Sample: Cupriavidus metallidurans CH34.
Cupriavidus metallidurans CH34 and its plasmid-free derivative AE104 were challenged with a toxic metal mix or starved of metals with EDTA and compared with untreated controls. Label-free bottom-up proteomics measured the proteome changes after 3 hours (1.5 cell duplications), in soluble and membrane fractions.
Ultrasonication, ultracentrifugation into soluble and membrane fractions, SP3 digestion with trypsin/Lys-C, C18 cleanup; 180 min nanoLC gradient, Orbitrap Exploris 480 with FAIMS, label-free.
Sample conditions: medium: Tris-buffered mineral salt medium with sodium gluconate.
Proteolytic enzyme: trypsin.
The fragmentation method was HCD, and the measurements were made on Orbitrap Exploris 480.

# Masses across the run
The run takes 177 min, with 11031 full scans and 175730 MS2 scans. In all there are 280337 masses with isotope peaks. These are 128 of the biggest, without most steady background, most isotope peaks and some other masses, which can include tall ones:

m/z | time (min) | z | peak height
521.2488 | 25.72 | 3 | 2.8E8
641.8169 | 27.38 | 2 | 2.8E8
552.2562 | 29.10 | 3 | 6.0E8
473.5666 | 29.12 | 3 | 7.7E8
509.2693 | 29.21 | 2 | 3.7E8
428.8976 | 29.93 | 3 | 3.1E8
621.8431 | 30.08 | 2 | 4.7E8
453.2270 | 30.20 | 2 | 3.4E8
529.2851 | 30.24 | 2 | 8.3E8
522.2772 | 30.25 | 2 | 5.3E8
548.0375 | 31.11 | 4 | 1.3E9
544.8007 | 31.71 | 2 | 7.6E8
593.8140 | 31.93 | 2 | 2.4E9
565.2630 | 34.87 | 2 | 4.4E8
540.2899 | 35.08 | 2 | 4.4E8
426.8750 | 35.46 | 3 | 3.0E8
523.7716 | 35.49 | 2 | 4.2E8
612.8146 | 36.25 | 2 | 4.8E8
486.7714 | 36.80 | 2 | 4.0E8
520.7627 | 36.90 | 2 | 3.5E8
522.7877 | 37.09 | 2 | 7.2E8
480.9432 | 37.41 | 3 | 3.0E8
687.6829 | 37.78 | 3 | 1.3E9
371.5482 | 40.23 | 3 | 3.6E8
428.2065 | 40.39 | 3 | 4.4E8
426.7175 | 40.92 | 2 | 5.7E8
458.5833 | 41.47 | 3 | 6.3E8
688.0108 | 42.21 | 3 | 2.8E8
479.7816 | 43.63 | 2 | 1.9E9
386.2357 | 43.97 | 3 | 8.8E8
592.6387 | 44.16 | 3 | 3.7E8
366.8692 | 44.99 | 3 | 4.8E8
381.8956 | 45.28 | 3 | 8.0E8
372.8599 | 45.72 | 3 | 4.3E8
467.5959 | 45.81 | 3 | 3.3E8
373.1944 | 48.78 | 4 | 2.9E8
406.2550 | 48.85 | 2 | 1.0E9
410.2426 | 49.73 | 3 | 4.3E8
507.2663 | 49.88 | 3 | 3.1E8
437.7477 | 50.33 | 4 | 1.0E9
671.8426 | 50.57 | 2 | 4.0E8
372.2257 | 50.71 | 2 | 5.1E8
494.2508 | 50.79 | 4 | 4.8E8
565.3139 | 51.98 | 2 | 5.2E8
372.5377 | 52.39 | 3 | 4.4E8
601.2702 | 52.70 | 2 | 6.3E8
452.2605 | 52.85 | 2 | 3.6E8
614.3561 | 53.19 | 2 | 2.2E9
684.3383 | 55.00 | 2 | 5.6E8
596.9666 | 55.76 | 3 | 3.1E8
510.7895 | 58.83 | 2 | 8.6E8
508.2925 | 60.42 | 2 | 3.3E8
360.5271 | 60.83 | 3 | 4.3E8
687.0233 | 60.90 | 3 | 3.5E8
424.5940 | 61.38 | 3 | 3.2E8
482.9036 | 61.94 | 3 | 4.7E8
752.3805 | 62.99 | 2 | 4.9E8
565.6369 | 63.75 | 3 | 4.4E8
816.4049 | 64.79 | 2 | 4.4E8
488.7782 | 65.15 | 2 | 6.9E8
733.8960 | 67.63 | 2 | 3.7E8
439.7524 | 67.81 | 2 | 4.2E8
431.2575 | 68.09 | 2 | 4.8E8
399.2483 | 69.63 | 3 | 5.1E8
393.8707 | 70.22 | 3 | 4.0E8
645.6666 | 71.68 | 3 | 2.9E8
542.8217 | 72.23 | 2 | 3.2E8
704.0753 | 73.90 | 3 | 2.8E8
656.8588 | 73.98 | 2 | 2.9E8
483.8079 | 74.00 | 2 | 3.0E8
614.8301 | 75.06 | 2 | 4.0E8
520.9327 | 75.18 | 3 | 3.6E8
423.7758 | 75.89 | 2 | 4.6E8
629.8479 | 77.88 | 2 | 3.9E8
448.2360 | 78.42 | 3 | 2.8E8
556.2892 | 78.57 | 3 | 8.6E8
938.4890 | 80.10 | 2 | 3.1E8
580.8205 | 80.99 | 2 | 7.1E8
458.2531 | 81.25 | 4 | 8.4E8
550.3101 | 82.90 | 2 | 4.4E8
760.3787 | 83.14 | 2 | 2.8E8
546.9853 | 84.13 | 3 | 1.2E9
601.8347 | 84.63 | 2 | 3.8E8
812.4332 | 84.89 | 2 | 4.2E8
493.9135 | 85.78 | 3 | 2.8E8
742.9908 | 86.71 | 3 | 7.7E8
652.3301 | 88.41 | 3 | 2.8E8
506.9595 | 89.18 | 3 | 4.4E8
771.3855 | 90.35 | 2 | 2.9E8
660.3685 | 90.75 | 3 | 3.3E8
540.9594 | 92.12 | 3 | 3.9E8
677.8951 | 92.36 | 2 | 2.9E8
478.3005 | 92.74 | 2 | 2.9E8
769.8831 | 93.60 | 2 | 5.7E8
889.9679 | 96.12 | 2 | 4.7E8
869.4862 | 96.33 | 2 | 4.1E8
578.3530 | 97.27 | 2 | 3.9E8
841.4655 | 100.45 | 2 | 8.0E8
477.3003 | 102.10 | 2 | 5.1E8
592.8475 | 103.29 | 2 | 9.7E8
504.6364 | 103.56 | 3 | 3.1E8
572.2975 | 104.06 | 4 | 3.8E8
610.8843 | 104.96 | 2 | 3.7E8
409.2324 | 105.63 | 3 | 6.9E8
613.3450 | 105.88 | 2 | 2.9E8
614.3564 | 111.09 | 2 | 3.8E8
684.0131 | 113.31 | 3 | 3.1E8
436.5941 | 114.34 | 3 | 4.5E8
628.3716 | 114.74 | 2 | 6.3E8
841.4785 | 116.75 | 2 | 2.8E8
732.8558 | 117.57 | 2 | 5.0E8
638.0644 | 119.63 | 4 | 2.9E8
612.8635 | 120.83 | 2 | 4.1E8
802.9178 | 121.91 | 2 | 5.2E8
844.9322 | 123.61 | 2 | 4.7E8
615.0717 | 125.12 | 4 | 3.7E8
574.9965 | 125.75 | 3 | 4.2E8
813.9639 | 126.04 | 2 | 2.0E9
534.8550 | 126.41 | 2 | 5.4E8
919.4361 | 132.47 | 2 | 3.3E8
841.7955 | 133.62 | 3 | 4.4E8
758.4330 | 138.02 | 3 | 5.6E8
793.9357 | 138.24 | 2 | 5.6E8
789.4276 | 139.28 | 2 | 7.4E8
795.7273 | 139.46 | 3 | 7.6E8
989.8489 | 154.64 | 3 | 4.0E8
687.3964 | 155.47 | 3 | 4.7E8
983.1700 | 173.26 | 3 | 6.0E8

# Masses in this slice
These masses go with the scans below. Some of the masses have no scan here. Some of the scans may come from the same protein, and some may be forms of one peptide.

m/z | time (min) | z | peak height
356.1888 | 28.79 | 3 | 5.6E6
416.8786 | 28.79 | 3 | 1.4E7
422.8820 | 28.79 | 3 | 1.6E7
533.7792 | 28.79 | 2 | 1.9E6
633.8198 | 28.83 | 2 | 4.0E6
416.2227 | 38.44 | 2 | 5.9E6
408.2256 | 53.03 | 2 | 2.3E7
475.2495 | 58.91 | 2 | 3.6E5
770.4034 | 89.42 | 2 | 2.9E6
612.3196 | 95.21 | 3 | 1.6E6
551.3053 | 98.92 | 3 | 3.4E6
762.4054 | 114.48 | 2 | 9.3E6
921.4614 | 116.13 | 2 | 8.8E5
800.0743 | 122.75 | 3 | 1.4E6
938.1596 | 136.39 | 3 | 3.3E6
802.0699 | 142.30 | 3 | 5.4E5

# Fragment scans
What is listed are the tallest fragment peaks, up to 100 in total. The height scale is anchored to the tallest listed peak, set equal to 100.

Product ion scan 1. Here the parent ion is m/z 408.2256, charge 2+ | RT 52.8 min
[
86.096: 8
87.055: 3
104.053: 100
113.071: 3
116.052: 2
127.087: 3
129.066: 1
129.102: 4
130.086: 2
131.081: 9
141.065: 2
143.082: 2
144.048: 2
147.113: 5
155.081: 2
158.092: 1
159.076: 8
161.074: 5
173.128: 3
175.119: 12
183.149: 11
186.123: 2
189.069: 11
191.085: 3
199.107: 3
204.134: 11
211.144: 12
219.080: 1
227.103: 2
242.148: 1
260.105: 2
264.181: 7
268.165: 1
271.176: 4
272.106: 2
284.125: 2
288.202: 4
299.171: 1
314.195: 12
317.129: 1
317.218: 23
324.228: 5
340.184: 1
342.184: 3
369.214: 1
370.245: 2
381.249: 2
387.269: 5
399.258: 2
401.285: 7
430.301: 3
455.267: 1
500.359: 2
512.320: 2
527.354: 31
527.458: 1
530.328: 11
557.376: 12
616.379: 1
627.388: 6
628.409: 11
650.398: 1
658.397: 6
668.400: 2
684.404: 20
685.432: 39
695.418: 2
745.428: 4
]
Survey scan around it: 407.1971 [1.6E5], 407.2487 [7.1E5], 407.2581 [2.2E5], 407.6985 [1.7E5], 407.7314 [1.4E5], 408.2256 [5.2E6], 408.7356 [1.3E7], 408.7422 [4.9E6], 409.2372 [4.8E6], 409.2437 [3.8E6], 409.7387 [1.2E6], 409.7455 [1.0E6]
Proposed peptide: MGPELLR [0.95]
Peak labels: 86.096 -> L/I immonium | 104.053 -> M immonium | 127.087 -> int GP-CO | 155.081 -> int GP | 158.092 -> y1-NH3 | 161.074 -> a2 | 175.119 -> y1 | 189.069 -> b2 | 199.107 -> int PE-CO | 227.103 -> int PE | 271.176 -> y2-NH3 | 284.125 -> int GPE | 288.202 -> y2 | 314.195 -> y5++ | 340.184 -> int PEL | 401.285 -> y3 | 512.320 -> y4-H2O | 530.328 -> y4 | 627.388 -> y5 | 684.404 -> y6
Probable second peptide in the scan: ASMPILGK, charge 2, m/z 408.74; its peaks: 147.113 -> y1 | 159.076 -> b2 | 204.134 -> y2 | 317.218 -> y3 | 430.301 -> y4 | 527.354 -> y5 | 658.397 -> y6 | 745.428 -> y7

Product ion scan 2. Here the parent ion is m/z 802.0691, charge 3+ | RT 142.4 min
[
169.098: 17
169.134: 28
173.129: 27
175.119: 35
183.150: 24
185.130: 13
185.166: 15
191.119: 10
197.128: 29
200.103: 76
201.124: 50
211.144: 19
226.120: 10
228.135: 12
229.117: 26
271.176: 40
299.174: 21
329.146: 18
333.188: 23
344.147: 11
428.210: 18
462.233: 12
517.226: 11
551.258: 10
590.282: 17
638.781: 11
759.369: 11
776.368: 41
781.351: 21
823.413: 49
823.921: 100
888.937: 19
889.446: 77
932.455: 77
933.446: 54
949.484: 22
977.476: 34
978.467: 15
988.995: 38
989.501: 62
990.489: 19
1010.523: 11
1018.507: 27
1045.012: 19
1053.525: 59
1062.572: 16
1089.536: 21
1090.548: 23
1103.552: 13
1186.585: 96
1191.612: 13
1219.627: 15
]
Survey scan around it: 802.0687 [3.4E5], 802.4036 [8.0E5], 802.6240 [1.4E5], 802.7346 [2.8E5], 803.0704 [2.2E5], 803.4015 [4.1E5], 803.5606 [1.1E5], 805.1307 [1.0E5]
Proposed peptide: no reliable match

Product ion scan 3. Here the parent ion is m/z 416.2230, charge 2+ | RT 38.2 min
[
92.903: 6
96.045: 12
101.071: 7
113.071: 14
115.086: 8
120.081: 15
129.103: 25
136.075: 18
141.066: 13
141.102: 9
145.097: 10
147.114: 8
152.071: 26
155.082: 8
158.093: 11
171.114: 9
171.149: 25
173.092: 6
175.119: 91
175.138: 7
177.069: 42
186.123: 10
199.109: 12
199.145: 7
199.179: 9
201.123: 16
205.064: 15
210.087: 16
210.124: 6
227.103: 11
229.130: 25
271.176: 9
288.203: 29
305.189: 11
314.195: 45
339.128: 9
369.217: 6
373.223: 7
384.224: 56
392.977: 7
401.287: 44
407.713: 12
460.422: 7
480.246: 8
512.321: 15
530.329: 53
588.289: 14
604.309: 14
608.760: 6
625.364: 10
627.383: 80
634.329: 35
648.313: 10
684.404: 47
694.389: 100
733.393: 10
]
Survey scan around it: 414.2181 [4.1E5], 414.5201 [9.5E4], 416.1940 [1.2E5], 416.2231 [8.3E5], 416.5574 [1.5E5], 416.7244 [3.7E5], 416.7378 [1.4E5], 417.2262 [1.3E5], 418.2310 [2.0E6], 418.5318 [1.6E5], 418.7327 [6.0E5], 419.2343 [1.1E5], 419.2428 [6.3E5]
Relative to scan 1, the neutral mass is about 15.99 Da heavier. The peaks in common include scan 1's y1, y2, y3, y4, y5, y5++ and y6. Moved by the same mass: that scan's b2 to 205.064.
Proposed peptide: M(ox)GPELLR [0.98]
Peak labels: 141.066 -> b2-CH4SO | 155.082 -> int GP | 158.093 -> y1-NH3 | 175.119 -> y1 | 177.069 -> a2 | 199.109 -> int PE-CO | 205.064 -> b2 | 227.103 -> int PE | 271.176 -> y2-NH3 | 288.203 -> y2 | 305.189 -> y5-H2O++ | 314.195 -> y5++ | 384.224 -> parent-CH4SO++ | 401.287 -> y3 | 407.713 -> parent-NH3++ | 480.246 -> b5-CH4SO | 512.321 -> y4-H2O | 530.329 -> y4 | 627.383 -> y5 | 684.404 -> y6

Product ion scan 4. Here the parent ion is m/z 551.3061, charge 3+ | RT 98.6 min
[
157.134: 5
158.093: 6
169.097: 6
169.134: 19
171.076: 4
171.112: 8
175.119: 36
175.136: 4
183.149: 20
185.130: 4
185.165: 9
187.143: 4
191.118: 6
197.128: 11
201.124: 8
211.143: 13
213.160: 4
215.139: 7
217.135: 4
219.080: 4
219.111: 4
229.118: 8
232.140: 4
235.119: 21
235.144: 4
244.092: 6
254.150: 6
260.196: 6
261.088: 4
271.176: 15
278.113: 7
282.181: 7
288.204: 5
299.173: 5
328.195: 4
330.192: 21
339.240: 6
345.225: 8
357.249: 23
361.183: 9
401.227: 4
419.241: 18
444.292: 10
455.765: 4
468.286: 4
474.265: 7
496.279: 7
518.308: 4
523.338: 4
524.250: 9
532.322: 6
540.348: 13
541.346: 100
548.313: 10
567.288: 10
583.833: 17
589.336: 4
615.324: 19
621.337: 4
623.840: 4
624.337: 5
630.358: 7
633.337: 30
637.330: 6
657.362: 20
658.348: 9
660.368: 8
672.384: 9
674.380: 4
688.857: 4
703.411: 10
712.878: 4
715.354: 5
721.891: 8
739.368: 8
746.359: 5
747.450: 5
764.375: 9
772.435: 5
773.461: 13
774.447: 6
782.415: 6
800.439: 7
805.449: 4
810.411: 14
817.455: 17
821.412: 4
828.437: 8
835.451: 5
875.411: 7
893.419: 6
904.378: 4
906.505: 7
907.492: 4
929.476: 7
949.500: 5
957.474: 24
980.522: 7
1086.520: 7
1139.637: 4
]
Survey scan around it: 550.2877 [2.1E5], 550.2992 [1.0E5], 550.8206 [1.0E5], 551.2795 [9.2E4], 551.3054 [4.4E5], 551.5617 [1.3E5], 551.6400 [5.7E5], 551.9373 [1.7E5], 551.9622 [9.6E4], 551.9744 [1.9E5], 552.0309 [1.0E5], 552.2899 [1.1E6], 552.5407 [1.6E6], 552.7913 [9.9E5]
Proposed peptide: KLGAGIYNYMPVGLR [0.99]
Peak labels: 158.093 -> y1-NH3 | 175.119 -> y1 | 254.150 -> int PVG | 271.176 -> y5++ | 282.181 -> b3-NH3 | 288.204 -> y2 | 299.173 -> int LGAG | 328.195 -> y3-NH3 | 345.225 -> y3 | 444.292 -> y4 | 540.348 -> b6 | 541.346 -> y5 | 672.384 -> y6 | 703.411 -> b7 | 800.439 -> b8-NH3 | 817.455 -> b8 | 835.451 -> y7 | 949.500 -> y8 | 980.522 -> b9

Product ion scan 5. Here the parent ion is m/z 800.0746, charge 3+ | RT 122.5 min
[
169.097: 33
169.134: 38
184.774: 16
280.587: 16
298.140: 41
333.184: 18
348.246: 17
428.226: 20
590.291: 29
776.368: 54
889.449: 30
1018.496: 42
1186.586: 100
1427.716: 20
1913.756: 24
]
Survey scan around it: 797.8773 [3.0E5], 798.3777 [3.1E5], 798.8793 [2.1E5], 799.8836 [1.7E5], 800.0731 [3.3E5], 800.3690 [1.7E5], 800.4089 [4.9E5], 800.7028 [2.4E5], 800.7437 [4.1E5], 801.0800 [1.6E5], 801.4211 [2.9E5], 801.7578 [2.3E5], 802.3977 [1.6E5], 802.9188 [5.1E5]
Proposed peptide: AGAVELSM(ox)PVIQPAELWQETGR [0.90]
Peak labels: 169.097 -> int PA | 298.140 -> int PAE | 333.184 -> y3 | 428.226 -> int LWQ | 590.291 -> y5 | 776.368 -> y6 | 889.449 -> y7 | 1018.496 -> y8 | 1186.586 -> y10 | 1427.716 -> y12

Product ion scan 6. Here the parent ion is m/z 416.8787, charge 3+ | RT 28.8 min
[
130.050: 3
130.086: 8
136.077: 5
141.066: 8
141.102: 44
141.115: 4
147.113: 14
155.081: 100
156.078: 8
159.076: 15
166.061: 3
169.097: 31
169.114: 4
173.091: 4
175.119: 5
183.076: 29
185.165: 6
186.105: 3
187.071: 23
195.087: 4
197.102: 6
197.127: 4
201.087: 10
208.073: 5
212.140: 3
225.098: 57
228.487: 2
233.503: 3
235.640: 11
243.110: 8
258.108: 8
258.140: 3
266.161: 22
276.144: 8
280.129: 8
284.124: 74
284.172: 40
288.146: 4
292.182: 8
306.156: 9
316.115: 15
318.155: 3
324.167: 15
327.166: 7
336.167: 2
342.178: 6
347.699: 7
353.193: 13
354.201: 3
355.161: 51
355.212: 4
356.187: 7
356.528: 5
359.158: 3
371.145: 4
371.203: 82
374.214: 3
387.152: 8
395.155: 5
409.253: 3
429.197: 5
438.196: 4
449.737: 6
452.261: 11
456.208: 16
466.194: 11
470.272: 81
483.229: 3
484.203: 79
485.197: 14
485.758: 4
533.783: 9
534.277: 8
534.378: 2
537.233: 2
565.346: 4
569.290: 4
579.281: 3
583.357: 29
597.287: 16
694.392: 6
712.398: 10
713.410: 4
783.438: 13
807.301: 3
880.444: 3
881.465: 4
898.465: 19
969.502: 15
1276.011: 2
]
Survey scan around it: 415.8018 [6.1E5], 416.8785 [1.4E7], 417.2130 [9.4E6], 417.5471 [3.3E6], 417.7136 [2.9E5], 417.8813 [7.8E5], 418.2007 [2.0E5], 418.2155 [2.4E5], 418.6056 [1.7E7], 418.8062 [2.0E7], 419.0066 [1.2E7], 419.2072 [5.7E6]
Proposed peptide: (pyro)-EAPADAEIVSHK [0.75] / something unlisted [0.25]
Peak labels: 130.086 -> y1-NH3 | 141.102 -> int AP-CO | 147.113 -> y1 | 155.081 -> a2 | 159.076 -> int AD-CO | 169.097 -> int AP | 173.091 -> int AE-CO | 183.076 -> b2 | 186.105 -> y3++ | 187.071 -> int AD | 197.102 -> int SH-CO | 201.087 -> int AE | 225.098 -> int SH | 235.640 -> y4++ | 258.108 -> int ADA | 266.161 -> y2-H2O | 280.129 -> b3 | 284.124 -> int PAD | 284.172 -> y2 | 292.182 -> y5++ | 306.156 -> int VSH-H2O | 316.115 -> int DAE | 324.167 -> int VSH | 347.699 -> y6-H2O++ | 353.193 -> y3-H2O | 355.161 -> int APAD | 356.187 -> y10+++ | 371.203 -> y3 | 387.152 -> int ADAE | 429.197 -> int DAEI | 438.196 -> a5 | 449.737 -> y8++ | 452.261 -> y4-H2O | 466.194 -> b5 | 470.272 -> y4 | 484.203 -> int PADAE | 533.783 -> y10++ | 537.233 -> b6 | 565.346 -> y5-H2O | 583.357 -> y5 | 597.287 -> int PADAEI | 694.392 -> y6-H2O | 712.398 -> y6 | 783.438 -> y7 | 880.444 -> y8-H2O | 898.465 -> y8 | 969.502 -> y9

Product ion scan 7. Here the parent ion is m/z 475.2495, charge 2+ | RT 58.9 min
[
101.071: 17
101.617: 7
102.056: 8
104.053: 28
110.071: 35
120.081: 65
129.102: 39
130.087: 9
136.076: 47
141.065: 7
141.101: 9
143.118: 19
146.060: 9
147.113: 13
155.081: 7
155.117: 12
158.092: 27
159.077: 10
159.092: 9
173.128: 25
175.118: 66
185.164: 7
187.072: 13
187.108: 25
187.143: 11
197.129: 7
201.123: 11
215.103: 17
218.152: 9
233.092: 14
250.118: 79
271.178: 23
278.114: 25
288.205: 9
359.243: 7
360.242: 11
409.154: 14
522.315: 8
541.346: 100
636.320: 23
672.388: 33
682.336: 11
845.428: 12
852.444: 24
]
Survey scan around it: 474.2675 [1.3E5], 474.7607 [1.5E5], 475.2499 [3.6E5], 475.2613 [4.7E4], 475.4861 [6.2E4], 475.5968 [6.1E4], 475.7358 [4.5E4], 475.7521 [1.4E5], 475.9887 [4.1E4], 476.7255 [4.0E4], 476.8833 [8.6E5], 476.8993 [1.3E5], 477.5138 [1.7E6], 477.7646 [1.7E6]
Compared with scan 4, the neutral mass is about 702.41 Da lighter. The peaks in common include that scan's y1, y2, y5, y5++ and y6. Moved by the same mass: scan 4's b9 to 278.114 (b2 here).
Proposed peptide: NYMPVGLR [0.90]
Peak labels: 104.053 -> M immonium | 136.076 -> Y immonium | 158.092 -> y1-NH3 | 175.118 -> y1 | 197.129 -> int PV | 250.118 -> a2 | 271.178 -> y5++ | 278.114 -> b2 | 288.205 -> y2 | 409.154 -> b3 | 541.346 -> y5 | 672.388 -> y6

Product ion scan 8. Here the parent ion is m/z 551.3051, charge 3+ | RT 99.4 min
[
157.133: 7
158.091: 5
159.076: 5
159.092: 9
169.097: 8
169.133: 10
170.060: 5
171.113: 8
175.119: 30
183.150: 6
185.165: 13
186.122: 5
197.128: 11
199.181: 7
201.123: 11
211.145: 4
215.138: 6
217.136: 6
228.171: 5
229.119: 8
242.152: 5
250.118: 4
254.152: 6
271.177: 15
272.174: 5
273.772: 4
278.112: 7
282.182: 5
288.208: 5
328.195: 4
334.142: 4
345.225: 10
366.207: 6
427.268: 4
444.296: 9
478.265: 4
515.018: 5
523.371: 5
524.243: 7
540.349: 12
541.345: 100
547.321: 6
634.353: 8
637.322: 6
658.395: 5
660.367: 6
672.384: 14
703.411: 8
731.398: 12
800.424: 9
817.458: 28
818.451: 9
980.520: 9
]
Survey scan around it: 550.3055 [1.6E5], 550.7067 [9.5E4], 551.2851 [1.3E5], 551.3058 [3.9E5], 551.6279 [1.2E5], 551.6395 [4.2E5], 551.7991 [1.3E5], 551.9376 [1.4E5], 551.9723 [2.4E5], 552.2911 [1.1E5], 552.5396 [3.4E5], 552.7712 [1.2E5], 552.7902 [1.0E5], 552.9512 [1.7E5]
The same precursor as scan 4. Recurring here: scan 4's b9, y1, y2, y3, y4, y5, y5++ and y6.
Proposed peptide: KLGAGIYNYMPVGLR [0.99]
Peak labels: 158.091 -> y1-NH3 | 169.133 -> int PV-CO | 171.113 -> int LG | 175.119 -> y1 | 197.128 -> int PV | 242.152 -> int LGA | 250.118 -> int YN-CO | 254.152 -> int PVG | 271.177 -> y5++ | 278.112 -> int YN | 282.182 -> b3-NH3 | 288.208 -> y2 | 328.195 -> y3-NH3 | 345.225 -> y3 | 427.268 -> b5 | 444.296 -> y4 | 540.349 -> b6 | 541.345 -> y5 | 672.384 -> y6 | 703.411 -> b7 | 800.424 -> b8-NH3 | 817.458 -> b8 | 980.520 -> b9

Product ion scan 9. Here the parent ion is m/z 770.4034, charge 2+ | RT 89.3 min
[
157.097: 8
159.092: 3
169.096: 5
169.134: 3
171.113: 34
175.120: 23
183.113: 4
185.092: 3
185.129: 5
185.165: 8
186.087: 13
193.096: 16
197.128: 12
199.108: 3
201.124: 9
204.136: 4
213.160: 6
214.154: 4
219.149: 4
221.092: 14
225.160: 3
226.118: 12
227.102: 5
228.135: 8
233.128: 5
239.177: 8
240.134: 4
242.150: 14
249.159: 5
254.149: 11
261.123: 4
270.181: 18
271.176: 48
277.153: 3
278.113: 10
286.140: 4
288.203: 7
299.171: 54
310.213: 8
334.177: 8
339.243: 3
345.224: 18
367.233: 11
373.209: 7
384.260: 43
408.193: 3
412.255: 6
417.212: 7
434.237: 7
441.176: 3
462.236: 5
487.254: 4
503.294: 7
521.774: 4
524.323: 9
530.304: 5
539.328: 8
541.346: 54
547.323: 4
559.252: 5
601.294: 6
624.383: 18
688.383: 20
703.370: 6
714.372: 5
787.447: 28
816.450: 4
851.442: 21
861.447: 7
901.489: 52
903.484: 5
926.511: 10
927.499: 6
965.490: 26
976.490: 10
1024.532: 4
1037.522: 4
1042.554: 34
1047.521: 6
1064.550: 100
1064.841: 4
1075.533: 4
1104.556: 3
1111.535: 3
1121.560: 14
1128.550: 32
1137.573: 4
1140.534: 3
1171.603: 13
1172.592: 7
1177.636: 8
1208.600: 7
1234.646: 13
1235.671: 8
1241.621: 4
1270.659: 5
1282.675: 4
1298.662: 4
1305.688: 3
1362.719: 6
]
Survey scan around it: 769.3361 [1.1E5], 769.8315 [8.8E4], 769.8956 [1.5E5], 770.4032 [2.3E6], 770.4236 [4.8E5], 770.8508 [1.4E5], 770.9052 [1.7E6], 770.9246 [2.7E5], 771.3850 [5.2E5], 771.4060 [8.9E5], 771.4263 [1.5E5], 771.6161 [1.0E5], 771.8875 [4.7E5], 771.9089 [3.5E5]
Relative to scan 8, the neutral mass is about 112.10 Da lighter. Shared peaks include that scan's y1, y2, y3 and y5.
Proposed peptide: LGAGIYNYM(ox)PVGLR [0.99]
Peak labels: 171.113 -> b2 | 175.120 -> y1 | 186.087 -> int GAG | 214.154 -> a3 | 242.150 -> b3 | 254.149 -> int PVG | 270.181 -> int VGL | 271.176 -> y2-NH3 | 288.203 -> y2 | 299.171 -> b4 | 345.224 -> y3 | 367.233 -> int PVGL | 384.260 -> a5 | 412.255 -> b5 | 441.176 -> int YNY | 524.323 -> y5-NH3 | 541.346 -> y5 | 624.383 -> y6-CH4SO | 688.383 -> y6 | 787.447 -> y7-CH4SO | 851.442 -> y7 | 901.489 -> y8-CH4SO | 965.490 -> y8 | 1064.550 -> y9-CH4SO | 1111.535 -> y9-NH3 | 1128.550 -> y9 | 1177.636 -> y10-CH4SO | 1241.621 -> y10 | 1298.662 -> y11 | 1305.688 -> y12-CH4SO | 1362.719 -> y13-CH4SO
Probable second peptide in the scan: GYLSPYFINNPEK, charge 2, m/z 771.39; its peaks: 221.092 -> b2 | 334.177 -> b3 | 373.209 -> y3 | 487.254 -> y4 | 601.294 -> y5 | 861.447 -> y7 | 1121.560 -> y9 | 1208.600 -> y10

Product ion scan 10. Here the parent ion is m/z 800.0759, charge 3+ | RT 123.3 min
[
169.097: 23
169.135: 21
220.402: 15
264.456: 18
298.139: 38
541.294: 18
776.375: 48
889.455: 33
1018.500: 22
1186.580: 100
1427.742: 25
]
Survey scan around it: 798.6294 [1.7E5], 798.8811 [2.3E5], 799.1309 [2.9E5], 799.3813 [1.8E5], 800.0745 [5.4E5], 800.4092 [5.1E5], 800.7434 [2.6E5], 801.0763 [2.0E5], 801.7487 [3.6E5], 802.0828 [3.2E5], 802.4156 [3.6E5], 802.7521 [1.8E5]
Same precursor as scan 5. Recurring here: that scan's y6, y7, y8, y10 and y12.
Proposed peptide: AGAVELSM(ox)PVIQPAELWQETGR [0.90]
Peak labels: 169.097 -> int PA | 298.139 -> int PAE | 541.294 -> b6 | 776.375 -> y6 | 889.455 -> y7 | 1018.500 -> y8 | 1186.580 -> y10 | 1427.742 -> y12

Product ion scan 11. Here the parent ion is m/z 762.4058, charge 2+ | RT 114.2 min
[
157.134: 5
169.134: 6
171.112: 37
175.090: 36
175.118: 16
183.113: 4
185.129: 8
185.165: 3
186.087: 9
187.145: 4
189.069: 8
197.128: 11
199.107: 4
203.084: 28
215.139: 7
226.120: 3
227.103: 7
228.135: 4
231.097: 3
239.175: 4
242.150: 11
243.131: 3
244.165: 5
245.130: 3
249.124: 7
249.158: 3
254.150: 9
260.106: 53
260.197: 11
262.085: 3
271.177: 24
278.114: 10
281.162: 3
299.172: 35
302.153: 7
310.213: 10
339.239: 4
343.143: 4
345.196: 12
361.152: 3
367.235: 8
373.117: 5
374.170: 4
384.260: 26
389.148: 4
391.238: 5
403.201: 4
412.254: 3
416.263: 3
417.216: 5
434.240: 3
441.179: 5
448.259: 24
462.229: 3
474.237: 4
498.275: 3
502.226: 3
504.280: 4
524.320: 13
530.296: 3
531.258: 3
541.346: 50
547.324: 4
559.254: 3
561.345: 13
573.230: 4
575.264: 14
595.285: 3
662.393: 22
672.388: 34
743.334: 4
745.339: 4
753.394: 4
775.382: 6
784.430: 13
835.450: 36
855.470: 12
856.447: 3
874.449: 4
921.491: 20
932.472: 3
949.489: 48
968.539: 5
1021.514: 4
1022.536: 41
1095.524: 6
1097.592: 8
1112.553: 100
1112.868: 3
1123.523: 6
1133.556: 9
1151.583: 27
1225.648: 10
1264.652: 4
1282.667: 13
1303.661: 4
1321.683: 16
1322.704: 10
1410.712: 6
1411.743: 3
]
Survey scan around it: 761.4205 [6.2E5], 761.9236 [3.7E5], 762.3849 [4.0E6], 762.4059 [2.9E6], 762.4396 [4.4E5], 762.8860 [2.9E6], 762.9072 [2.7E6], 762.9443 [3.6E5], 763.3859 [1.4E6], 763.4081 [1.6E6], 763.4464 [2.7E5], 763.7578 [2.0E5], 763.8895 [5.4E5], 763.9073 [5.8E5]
Relative to scan 9, this peptide measures about 16.00 Da lighter. Recurring here: that scan's b2, b3, b4, b5, y1 and y5. Shifted by that mass: that scan's y6 to 672.388, y7 to 835.450, y8 to 949.489, y9 to 1112.553, y10 to 1225.648.
Proposed peptide: LGAGIYNYMPVGLR [0.99]
Peak labels: 171.112 -> b2 | 175.118 -> y1 | 186.087 -> int GAG | 242.150 -> b3 | 254.150 -> int PVG | 271.177 -> y2-NH3 | 281.162 -> b4-H2O | 299.172 -> b4 | 367.235 -> int PVGL | 384.260 -> a5 | 412.254 -> b5 | 441.179 -> int YNY | 524.320 -> y5-NH3 | 541.346 -> y5 | 672.388 -> y6 | 753.394 -> parent-H2O++ | 835.450 -> y7 | 932.472 -> y8-NH3 | 949.489 -> y8 | 1095.524 -> y9-NH3 | 1112.553 -> y9 | 1225.648 -> y10 | 1282.667 -> y11 | 1410.712 -> y13

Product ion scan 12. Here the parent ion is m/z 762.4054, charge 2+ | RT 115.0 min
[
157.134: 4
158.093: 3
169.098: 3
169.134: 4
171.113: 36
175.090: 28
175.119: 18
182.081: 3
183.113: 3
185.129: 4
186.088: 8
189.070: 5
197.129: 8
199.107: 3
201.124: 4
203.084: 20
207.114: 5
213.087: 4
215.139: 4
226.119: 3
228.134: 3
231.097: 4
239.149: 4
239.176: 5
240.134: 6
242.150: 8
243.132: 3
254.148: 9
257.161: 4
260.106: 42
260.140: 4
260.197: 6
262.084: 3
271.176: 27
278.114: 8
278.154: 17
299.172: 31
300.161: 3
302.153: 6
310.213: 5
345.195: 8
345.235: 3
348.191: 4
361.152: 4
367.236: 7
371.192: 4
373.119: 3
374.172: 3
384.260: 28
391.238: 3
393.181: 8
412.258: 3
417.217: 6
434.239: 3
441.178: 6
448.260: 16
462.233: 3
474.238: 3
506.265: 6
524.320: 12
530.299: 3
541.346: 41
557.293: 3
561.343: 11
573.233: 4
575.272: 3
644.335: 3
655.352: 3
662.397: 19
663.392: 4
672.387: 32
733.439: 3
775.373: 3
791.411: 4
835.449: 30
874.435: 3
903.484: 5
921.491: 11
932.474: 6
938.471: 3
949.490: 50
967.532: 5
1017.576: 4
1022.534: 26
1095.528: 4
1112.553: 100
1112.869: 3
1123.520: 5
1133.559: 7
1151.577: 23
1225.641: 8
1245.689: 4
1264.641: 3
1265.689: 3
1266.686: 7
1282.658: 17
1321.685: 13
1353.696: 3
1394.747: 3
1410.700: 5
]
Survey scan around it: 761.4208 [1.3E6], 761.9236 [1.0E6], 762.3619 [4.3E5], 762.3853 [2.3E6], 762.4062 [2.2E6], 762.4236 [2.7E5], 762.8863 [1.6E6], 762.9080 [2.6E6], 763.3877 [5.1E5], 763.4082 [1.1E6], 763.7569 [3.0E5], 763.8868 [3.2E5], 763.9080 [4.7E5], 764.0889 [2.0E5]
Same precursor as scan 11. Shared peaks include that scan's y1, y5, y6, y7, y8, y9, y10 and y11.
Proposed peptide: LGAGIYNYMPVGLR [0.99]
Peak labels: 158.093 -> y1-NH3 | 169.134 -> int PV-CO | 171.113 -> b2 | 175.119 -> y1 | 186.088 -> int GAG | 197.129 -> int PV | 242.150 -> b3 | 254.148 -> int PVG | 271.176 -> y2-NH3 | 278.114 -> int YN | 299.172 -> b4 | 367.236 -> int PVGL | 384.260 -> a5 | 412.258 -> b5 | 441.178 -> int YNY | 524.320 -> y5-NH3 | 541.346 -> y5 | 655.352 -> y6-NH3 | 672.387 -> y6 | 835.449 -> y7 | 932.474 -> y8-NH3 | 949.490 -> y8 | 1095.528 -> y9-NH3 | 1112.553 -> y9 | 1225.641 -> y10 | 1282.658 -> y11 | 1353.696 -> y12
Probable second peptide in the scan: AMGLETC(cam)VTLGMLK, charge 2, m/z 762.39; its peaks: 203.084 -> b2 | 260.106 -> b3 | 260.197 -> y2 | 391.238 -> y3 | 448.260 -> y4 | 561.343 -> y5 | 921.491 -> y8 | 1022.534 -> y9 | 1151.577 -> y10 | 1321.685 -> y12

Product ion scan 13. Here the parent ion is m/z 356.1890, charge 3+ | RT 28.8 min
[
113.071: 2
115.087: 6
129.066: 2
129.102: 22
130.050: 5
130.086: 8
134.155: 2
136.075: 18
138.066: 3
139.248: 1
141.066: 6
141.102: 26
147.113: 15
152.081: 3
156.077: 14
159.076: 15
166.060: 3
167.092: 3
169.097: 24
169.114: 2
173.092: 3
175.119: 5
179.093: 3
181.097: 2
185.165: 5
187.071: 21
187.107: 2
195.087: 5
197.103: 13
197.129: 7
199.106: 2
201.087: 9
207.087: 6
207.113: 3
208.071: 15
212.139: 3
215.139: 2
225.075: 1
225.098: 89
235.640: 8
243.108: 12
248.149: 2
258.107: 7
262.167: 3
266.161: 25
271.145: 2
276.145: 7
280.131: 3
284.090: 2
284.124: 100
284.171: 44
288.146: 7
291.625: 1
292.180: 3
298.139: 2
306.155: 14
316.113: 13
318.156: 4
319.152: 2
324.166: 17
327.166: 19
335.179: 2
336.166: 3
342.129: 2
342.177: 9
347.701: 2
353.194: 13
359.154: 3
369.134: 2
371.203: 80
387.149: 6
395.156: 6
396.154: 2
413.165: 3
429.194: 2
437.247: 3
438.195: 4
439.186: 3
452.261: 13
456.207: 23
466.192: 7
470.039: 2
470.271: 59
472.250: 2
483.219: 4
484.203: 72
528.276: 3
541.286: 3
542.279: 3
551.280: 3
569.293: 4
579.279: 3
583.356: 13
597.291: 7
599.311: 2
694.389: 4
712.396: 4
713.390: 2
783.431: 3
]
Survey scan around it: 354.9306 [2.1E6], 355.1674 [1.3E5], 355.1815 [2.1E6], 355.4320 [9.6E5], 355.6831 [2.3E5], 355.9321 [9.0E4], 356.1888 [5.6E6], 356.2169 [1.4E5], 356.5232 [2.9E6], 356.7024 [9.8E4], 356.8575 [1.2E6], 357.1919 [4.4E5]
Proposed peptide: PADAEIVSHK [0.99]
Peak labels: 129.102 -> y1-H2O | 130.086 -> y1-NH3 | 141.102 -> a2 | 147.113 -> y1 | 159.076 -> int AD-CO | 169.097 -> b2 | 173.092 -> int AE-CO | 187.071 -> int AD | 187.107 -> int VS | 197.103 -> int SH-CO | 201.087 -> int AE | 207.087 -> int SH-H2O | 225.098 -> int SH | 235.640 -> y4++ | 258.107 -> int ADA | 266.161 -> y2-H2O | 284.124 -> b3 | 284.171 -> y2 | 292.180 -> y5++ | 306.155 -> int VSH-H2O | 316.113 -> int DAE | 324.166 -> int VSH | 347.701 -> y6-H2O++ | 353.194 -> y3-H2O | 371.203 -> y3 | 387.149 -> int ADAE | 429.194 -> int DAEI | 437.247 -> int IVSH | 452.261 -> y4-H2O | 456.207 -> a5 | 466.192 -> b5-H2O | 470.271 -> y4 | 484.203 -> b5 | 569.293 -> a6 | 579.279 -> b6-H2O | 583.356 -> y5 | 597.291 -> b6 | 694.389 -> y6-H2O | 712.396 -> y6 | 783.431 -> y7

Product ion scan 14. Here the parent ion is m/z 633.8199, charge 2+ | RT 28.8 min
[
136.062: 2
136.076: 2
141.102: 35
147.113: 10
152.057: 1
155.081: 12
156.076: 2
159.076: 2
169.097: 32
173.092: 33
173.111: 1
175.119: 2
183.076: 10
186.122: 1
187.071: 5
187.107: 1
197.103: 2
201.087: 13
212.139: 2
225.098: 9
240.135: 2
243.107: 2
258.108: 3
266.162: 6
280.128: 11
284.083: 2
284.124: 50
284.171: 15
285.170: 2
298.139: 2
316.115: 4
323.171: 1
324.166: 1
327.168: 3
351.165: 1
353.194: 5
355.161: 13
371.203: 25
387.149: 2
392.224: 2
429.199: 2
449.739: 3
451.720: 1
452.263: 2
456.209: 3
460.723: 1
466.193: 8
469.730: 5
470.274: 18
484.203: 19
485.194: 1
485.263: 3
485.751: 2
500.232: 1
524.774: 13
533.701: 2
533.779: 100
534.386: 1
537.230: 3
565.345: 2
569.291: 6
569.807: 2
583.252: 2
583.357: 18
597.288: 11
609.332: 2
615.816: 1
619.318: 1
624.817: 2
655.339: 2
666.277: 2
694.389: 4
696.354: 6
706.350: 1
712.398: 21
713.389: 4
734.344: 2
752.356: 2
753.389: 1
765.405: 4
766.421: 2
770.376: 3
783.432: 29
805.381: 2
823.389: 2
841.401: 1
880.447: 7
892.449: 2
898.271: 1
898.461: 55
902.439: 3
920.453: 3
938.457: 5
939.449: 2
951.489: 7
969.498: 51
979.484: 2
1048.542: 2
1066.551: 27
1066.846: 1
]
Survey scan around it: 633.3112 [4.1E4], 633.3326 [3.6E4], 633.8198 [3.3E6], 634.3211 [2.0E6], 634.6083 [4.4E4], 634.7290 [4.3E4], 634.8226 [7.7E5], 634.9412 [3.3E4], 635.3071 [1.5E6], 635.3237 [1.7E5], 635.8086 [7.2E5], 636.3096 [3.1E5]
Compared with scan 13, the neutral mass is about 200.08 Da heavier. The peaks in common include that scan's y1, y2, y3, y4, y5, y6 and y7. Moved by the same mass, divided by the ion's charge: scan 13's b3 to 484.203 (b5 here), y5++ to 392.224 (y7++ here).
Proposed peptide: EAPADAEIVSHK [0.99]
Peak labels: 141.102 -> int AP-CO | 147.113 -> y1 | 159.076 -> int AD-CO | 169.097 -> int AP | 173.092 -> a2 | 183.076 -> b2-H2O | 187.071 -> int AD | 187.107 -> int VS | 197.103 -> int SH-CO | 201.087 -> b2 | 225.098 -> int SH | 240.135 -> int APA | 258.108 -> int ADA | 266.162 -> y2-H2O | 280.128 -> b3-H2O | 284.124 -> int PAD | 284.171 -> y2 | 298.139 -> b3 | 316.115 -> int DAE | 324.166 -> int VSH | 351.165 -> b4-H2O | 353.194 -> y3-H2O | 355.161 -> int APAD | 371.203 -> y3 | 387.149 -> int ADAE | 392.224 -> y7++ | 429.199 -> int DAEI | 449.739 -> y8++ | 452.263 -> y4-H2O | 456.209 -> a5 | 466.193 -> b5-H2O | 470.274 -> y4 | 484.203 -> b5 | 524.774 -> y10-H2O++ | 533.779 -> y10++ | 537.230 -> b6-H2O | 565.345 -> y5-H2O | 583.357 -> y5 | 597.288 -> int PADAEI | 624.817 -> parent-H2O++ | 666.277 -> b7-H2O | 694.389 -> y6-H2O | 712.398 -> y6 | 783.432 -> y7 | 880.447 -> y8-H2O | 898.461 -> y8 | 951.489 -> y9-H2O | 969.498 -> y9 | 1048.542 -> y10-H2O | 1066.551 -> y10

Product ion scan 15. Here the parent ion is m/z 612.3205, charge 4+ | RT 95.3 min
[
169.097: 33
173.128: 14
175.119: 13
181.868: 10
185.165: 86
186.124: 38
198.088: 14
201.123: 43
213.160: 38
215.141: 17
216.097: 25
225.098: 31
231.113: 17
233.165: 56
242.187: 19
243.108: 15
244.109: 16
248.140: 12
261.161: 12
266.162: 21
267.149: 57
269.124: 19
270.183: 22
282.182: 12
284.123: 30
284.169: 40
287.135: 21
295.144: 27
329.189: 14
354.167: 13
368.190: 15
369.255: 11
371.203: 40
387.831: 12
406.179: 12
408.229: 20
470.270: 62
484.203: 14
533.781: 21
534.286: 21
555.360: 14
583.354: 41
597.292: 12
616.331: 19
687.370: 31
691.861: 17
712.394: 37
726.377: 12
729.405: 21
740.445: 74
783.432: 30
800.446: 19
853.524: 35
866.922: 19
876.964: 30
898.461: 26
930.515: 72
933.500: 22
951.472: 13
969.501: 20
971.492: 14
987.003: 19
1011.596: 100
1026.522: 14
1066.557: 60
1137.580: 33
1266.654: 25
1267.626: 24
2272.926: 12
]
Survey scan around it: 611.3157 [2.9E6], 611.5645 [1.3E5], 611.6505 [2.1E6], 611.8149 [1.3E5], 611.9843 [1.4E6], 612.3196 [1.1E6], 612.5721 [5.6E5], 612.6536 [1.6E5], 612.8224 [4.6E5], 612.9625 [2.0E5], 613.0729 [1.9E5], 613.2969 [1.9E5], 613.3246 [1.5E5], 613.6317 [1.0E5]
Relative to scan 14, this peptide measures about 1179.63 Da heavier. The peaks in common include scan 14's y4, y5, y6, y7, y8, y9, y10 and y10++.
Proposed peptide: ASQFFISTLK(cam)EAPADAEIVSHK [0.85] / something unlisted [0.15]
Peak labels: 266.162 -> y2-H2O | 267.149 -> y2-NH3 | 269.124 -> b3-H2O | 284.123 -> int PAD | 284.169 -> y2 | 287.135 -> b3 | 371.203 -> y3 | 408.229 -> int FFI | 470.270 -> y4 | 484.203 -> int PADAE | 533.781 -> y10++ | 534.286 -> y10++ isotope | 583.354 -> y5 | 712.394 -> y6 | 726.377 -> y13++ | 783.432 -> y7 | 876.964 -> y16++ | 898.461 -> y8 | 933.500 -> y17++ | 951.472 -> y9-H2O | 969.501 -> y9 | 1066.557 -> y10 | 1137.580 -> y11 | 1266.654 -> y12

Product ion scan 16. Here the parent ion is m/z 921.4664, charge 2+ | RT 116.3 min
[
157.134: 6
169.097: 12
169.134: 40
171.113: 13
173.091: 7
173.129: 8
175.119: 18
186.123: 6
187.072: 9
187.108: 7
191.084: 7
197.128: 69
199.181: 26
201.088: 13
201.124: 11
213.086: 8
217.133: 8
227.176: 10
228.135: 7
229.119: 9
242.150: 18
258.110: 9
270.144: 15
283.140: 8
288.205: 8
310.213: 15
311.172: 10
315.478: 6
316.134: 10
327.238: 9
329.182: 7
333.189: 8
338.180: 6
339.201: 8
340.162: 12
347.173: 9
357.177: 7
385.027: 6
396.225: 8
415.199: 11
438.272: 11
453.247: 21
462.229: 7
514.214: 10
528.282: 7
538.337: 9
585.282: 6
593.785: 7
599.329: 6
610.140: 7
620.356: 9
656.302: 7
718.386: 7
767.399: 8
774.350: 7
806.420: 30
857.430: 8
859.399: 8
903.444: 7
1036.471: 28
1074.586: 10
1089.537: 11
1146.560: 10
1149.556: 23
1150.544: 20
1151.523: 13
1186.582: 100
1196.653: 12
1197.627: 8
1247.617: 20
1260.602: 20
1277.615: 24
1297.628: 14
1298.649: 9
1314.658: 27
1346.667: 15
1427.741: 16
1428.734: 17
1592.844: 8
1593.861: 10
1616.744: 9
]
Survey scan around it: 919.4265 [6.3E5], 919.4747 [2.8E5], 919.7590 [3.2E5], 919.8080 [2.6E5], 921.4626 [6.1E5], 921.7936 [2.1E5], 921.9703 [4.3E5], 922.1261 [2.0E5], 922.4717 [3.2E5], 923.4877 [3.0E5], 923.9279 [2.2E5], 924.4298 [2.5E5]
Relative to scan 5, this peptide measures about 556.28 Da lighter. Recurring here: scan 5's y3, y10 and y12.
Proposed peptide: SMPVIQPAELWQETGR [0.99]
Peak labels: 175.119 -> y1 | 191.084 -> a2 | 310.213 -> int PVI | 316.134 -> b3 | 333.189 -> y3 | 339.201 -> int IQP | 415.199 -> b4 | 438.272 -> int PVIQ | 462.229 -> y4 | 528.282 -> b5 | 585.282 -> y10-NH3++ | 593.785 -> y10++ | 806.420 -> b8-H2O | 1089.537 -> y9 | 1186.582 -> y10 | 1297.628 -> y11-NH3 | 1314.658 -> y11 | 1427.741 -> y12 | 1428.734 -> y12 isotope

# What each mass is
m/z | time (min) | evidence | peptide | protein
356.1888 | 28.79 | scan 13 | PADAEIVSHK | proS
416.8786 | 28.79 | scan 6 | (pyro)-EAPADAEIVSHK (uncertain) | proS, if the peptide is right
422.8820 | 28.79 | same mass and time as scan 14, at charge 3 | EAPADAEIVSHK | proS
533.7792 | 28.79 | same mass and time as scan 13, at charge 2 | PADAEIVSHK | proS
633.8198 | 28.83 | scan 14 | EAPADAEIVSHK | proS
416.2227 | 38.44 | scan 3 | M(ox)GPELLR | proS
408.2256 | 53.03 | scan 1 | MGPELLR | proS
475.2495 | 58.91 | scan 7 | NYMPVGLR | proS
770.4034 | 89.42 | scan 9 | LGAGIYNYM(ox)PVGLR | proS
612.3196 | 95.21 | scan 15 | ASQFFISTLK(cam)EAPADAEIVSHK | proS
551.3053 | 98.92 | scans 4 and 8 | KLGAGIYNYMPVGLR | proS
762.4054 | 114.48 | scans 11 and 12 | LGAGIYNYMPVGLR | proS
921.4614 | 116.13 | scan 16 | SMPVIQPAELWQETGR | proS
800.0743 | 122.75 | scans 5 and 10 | AGAVELSM(ox)PVIQPAELWQETGR | proS
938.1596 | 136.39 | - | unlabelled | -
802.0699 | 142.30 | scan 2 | unlabelled | -

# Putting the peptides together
- Scans 1, 3, 4, 5, 7, 8, 9, 10, 11, 12, 13, 14, 15 and 16: 9 peptides of Proline--tRNA ligase (proS, Q1LIQ4). These scans cover residues 3-24, 34-48, 64-85 and 89-95 of its 573 residues. Scan 6 may belong here too.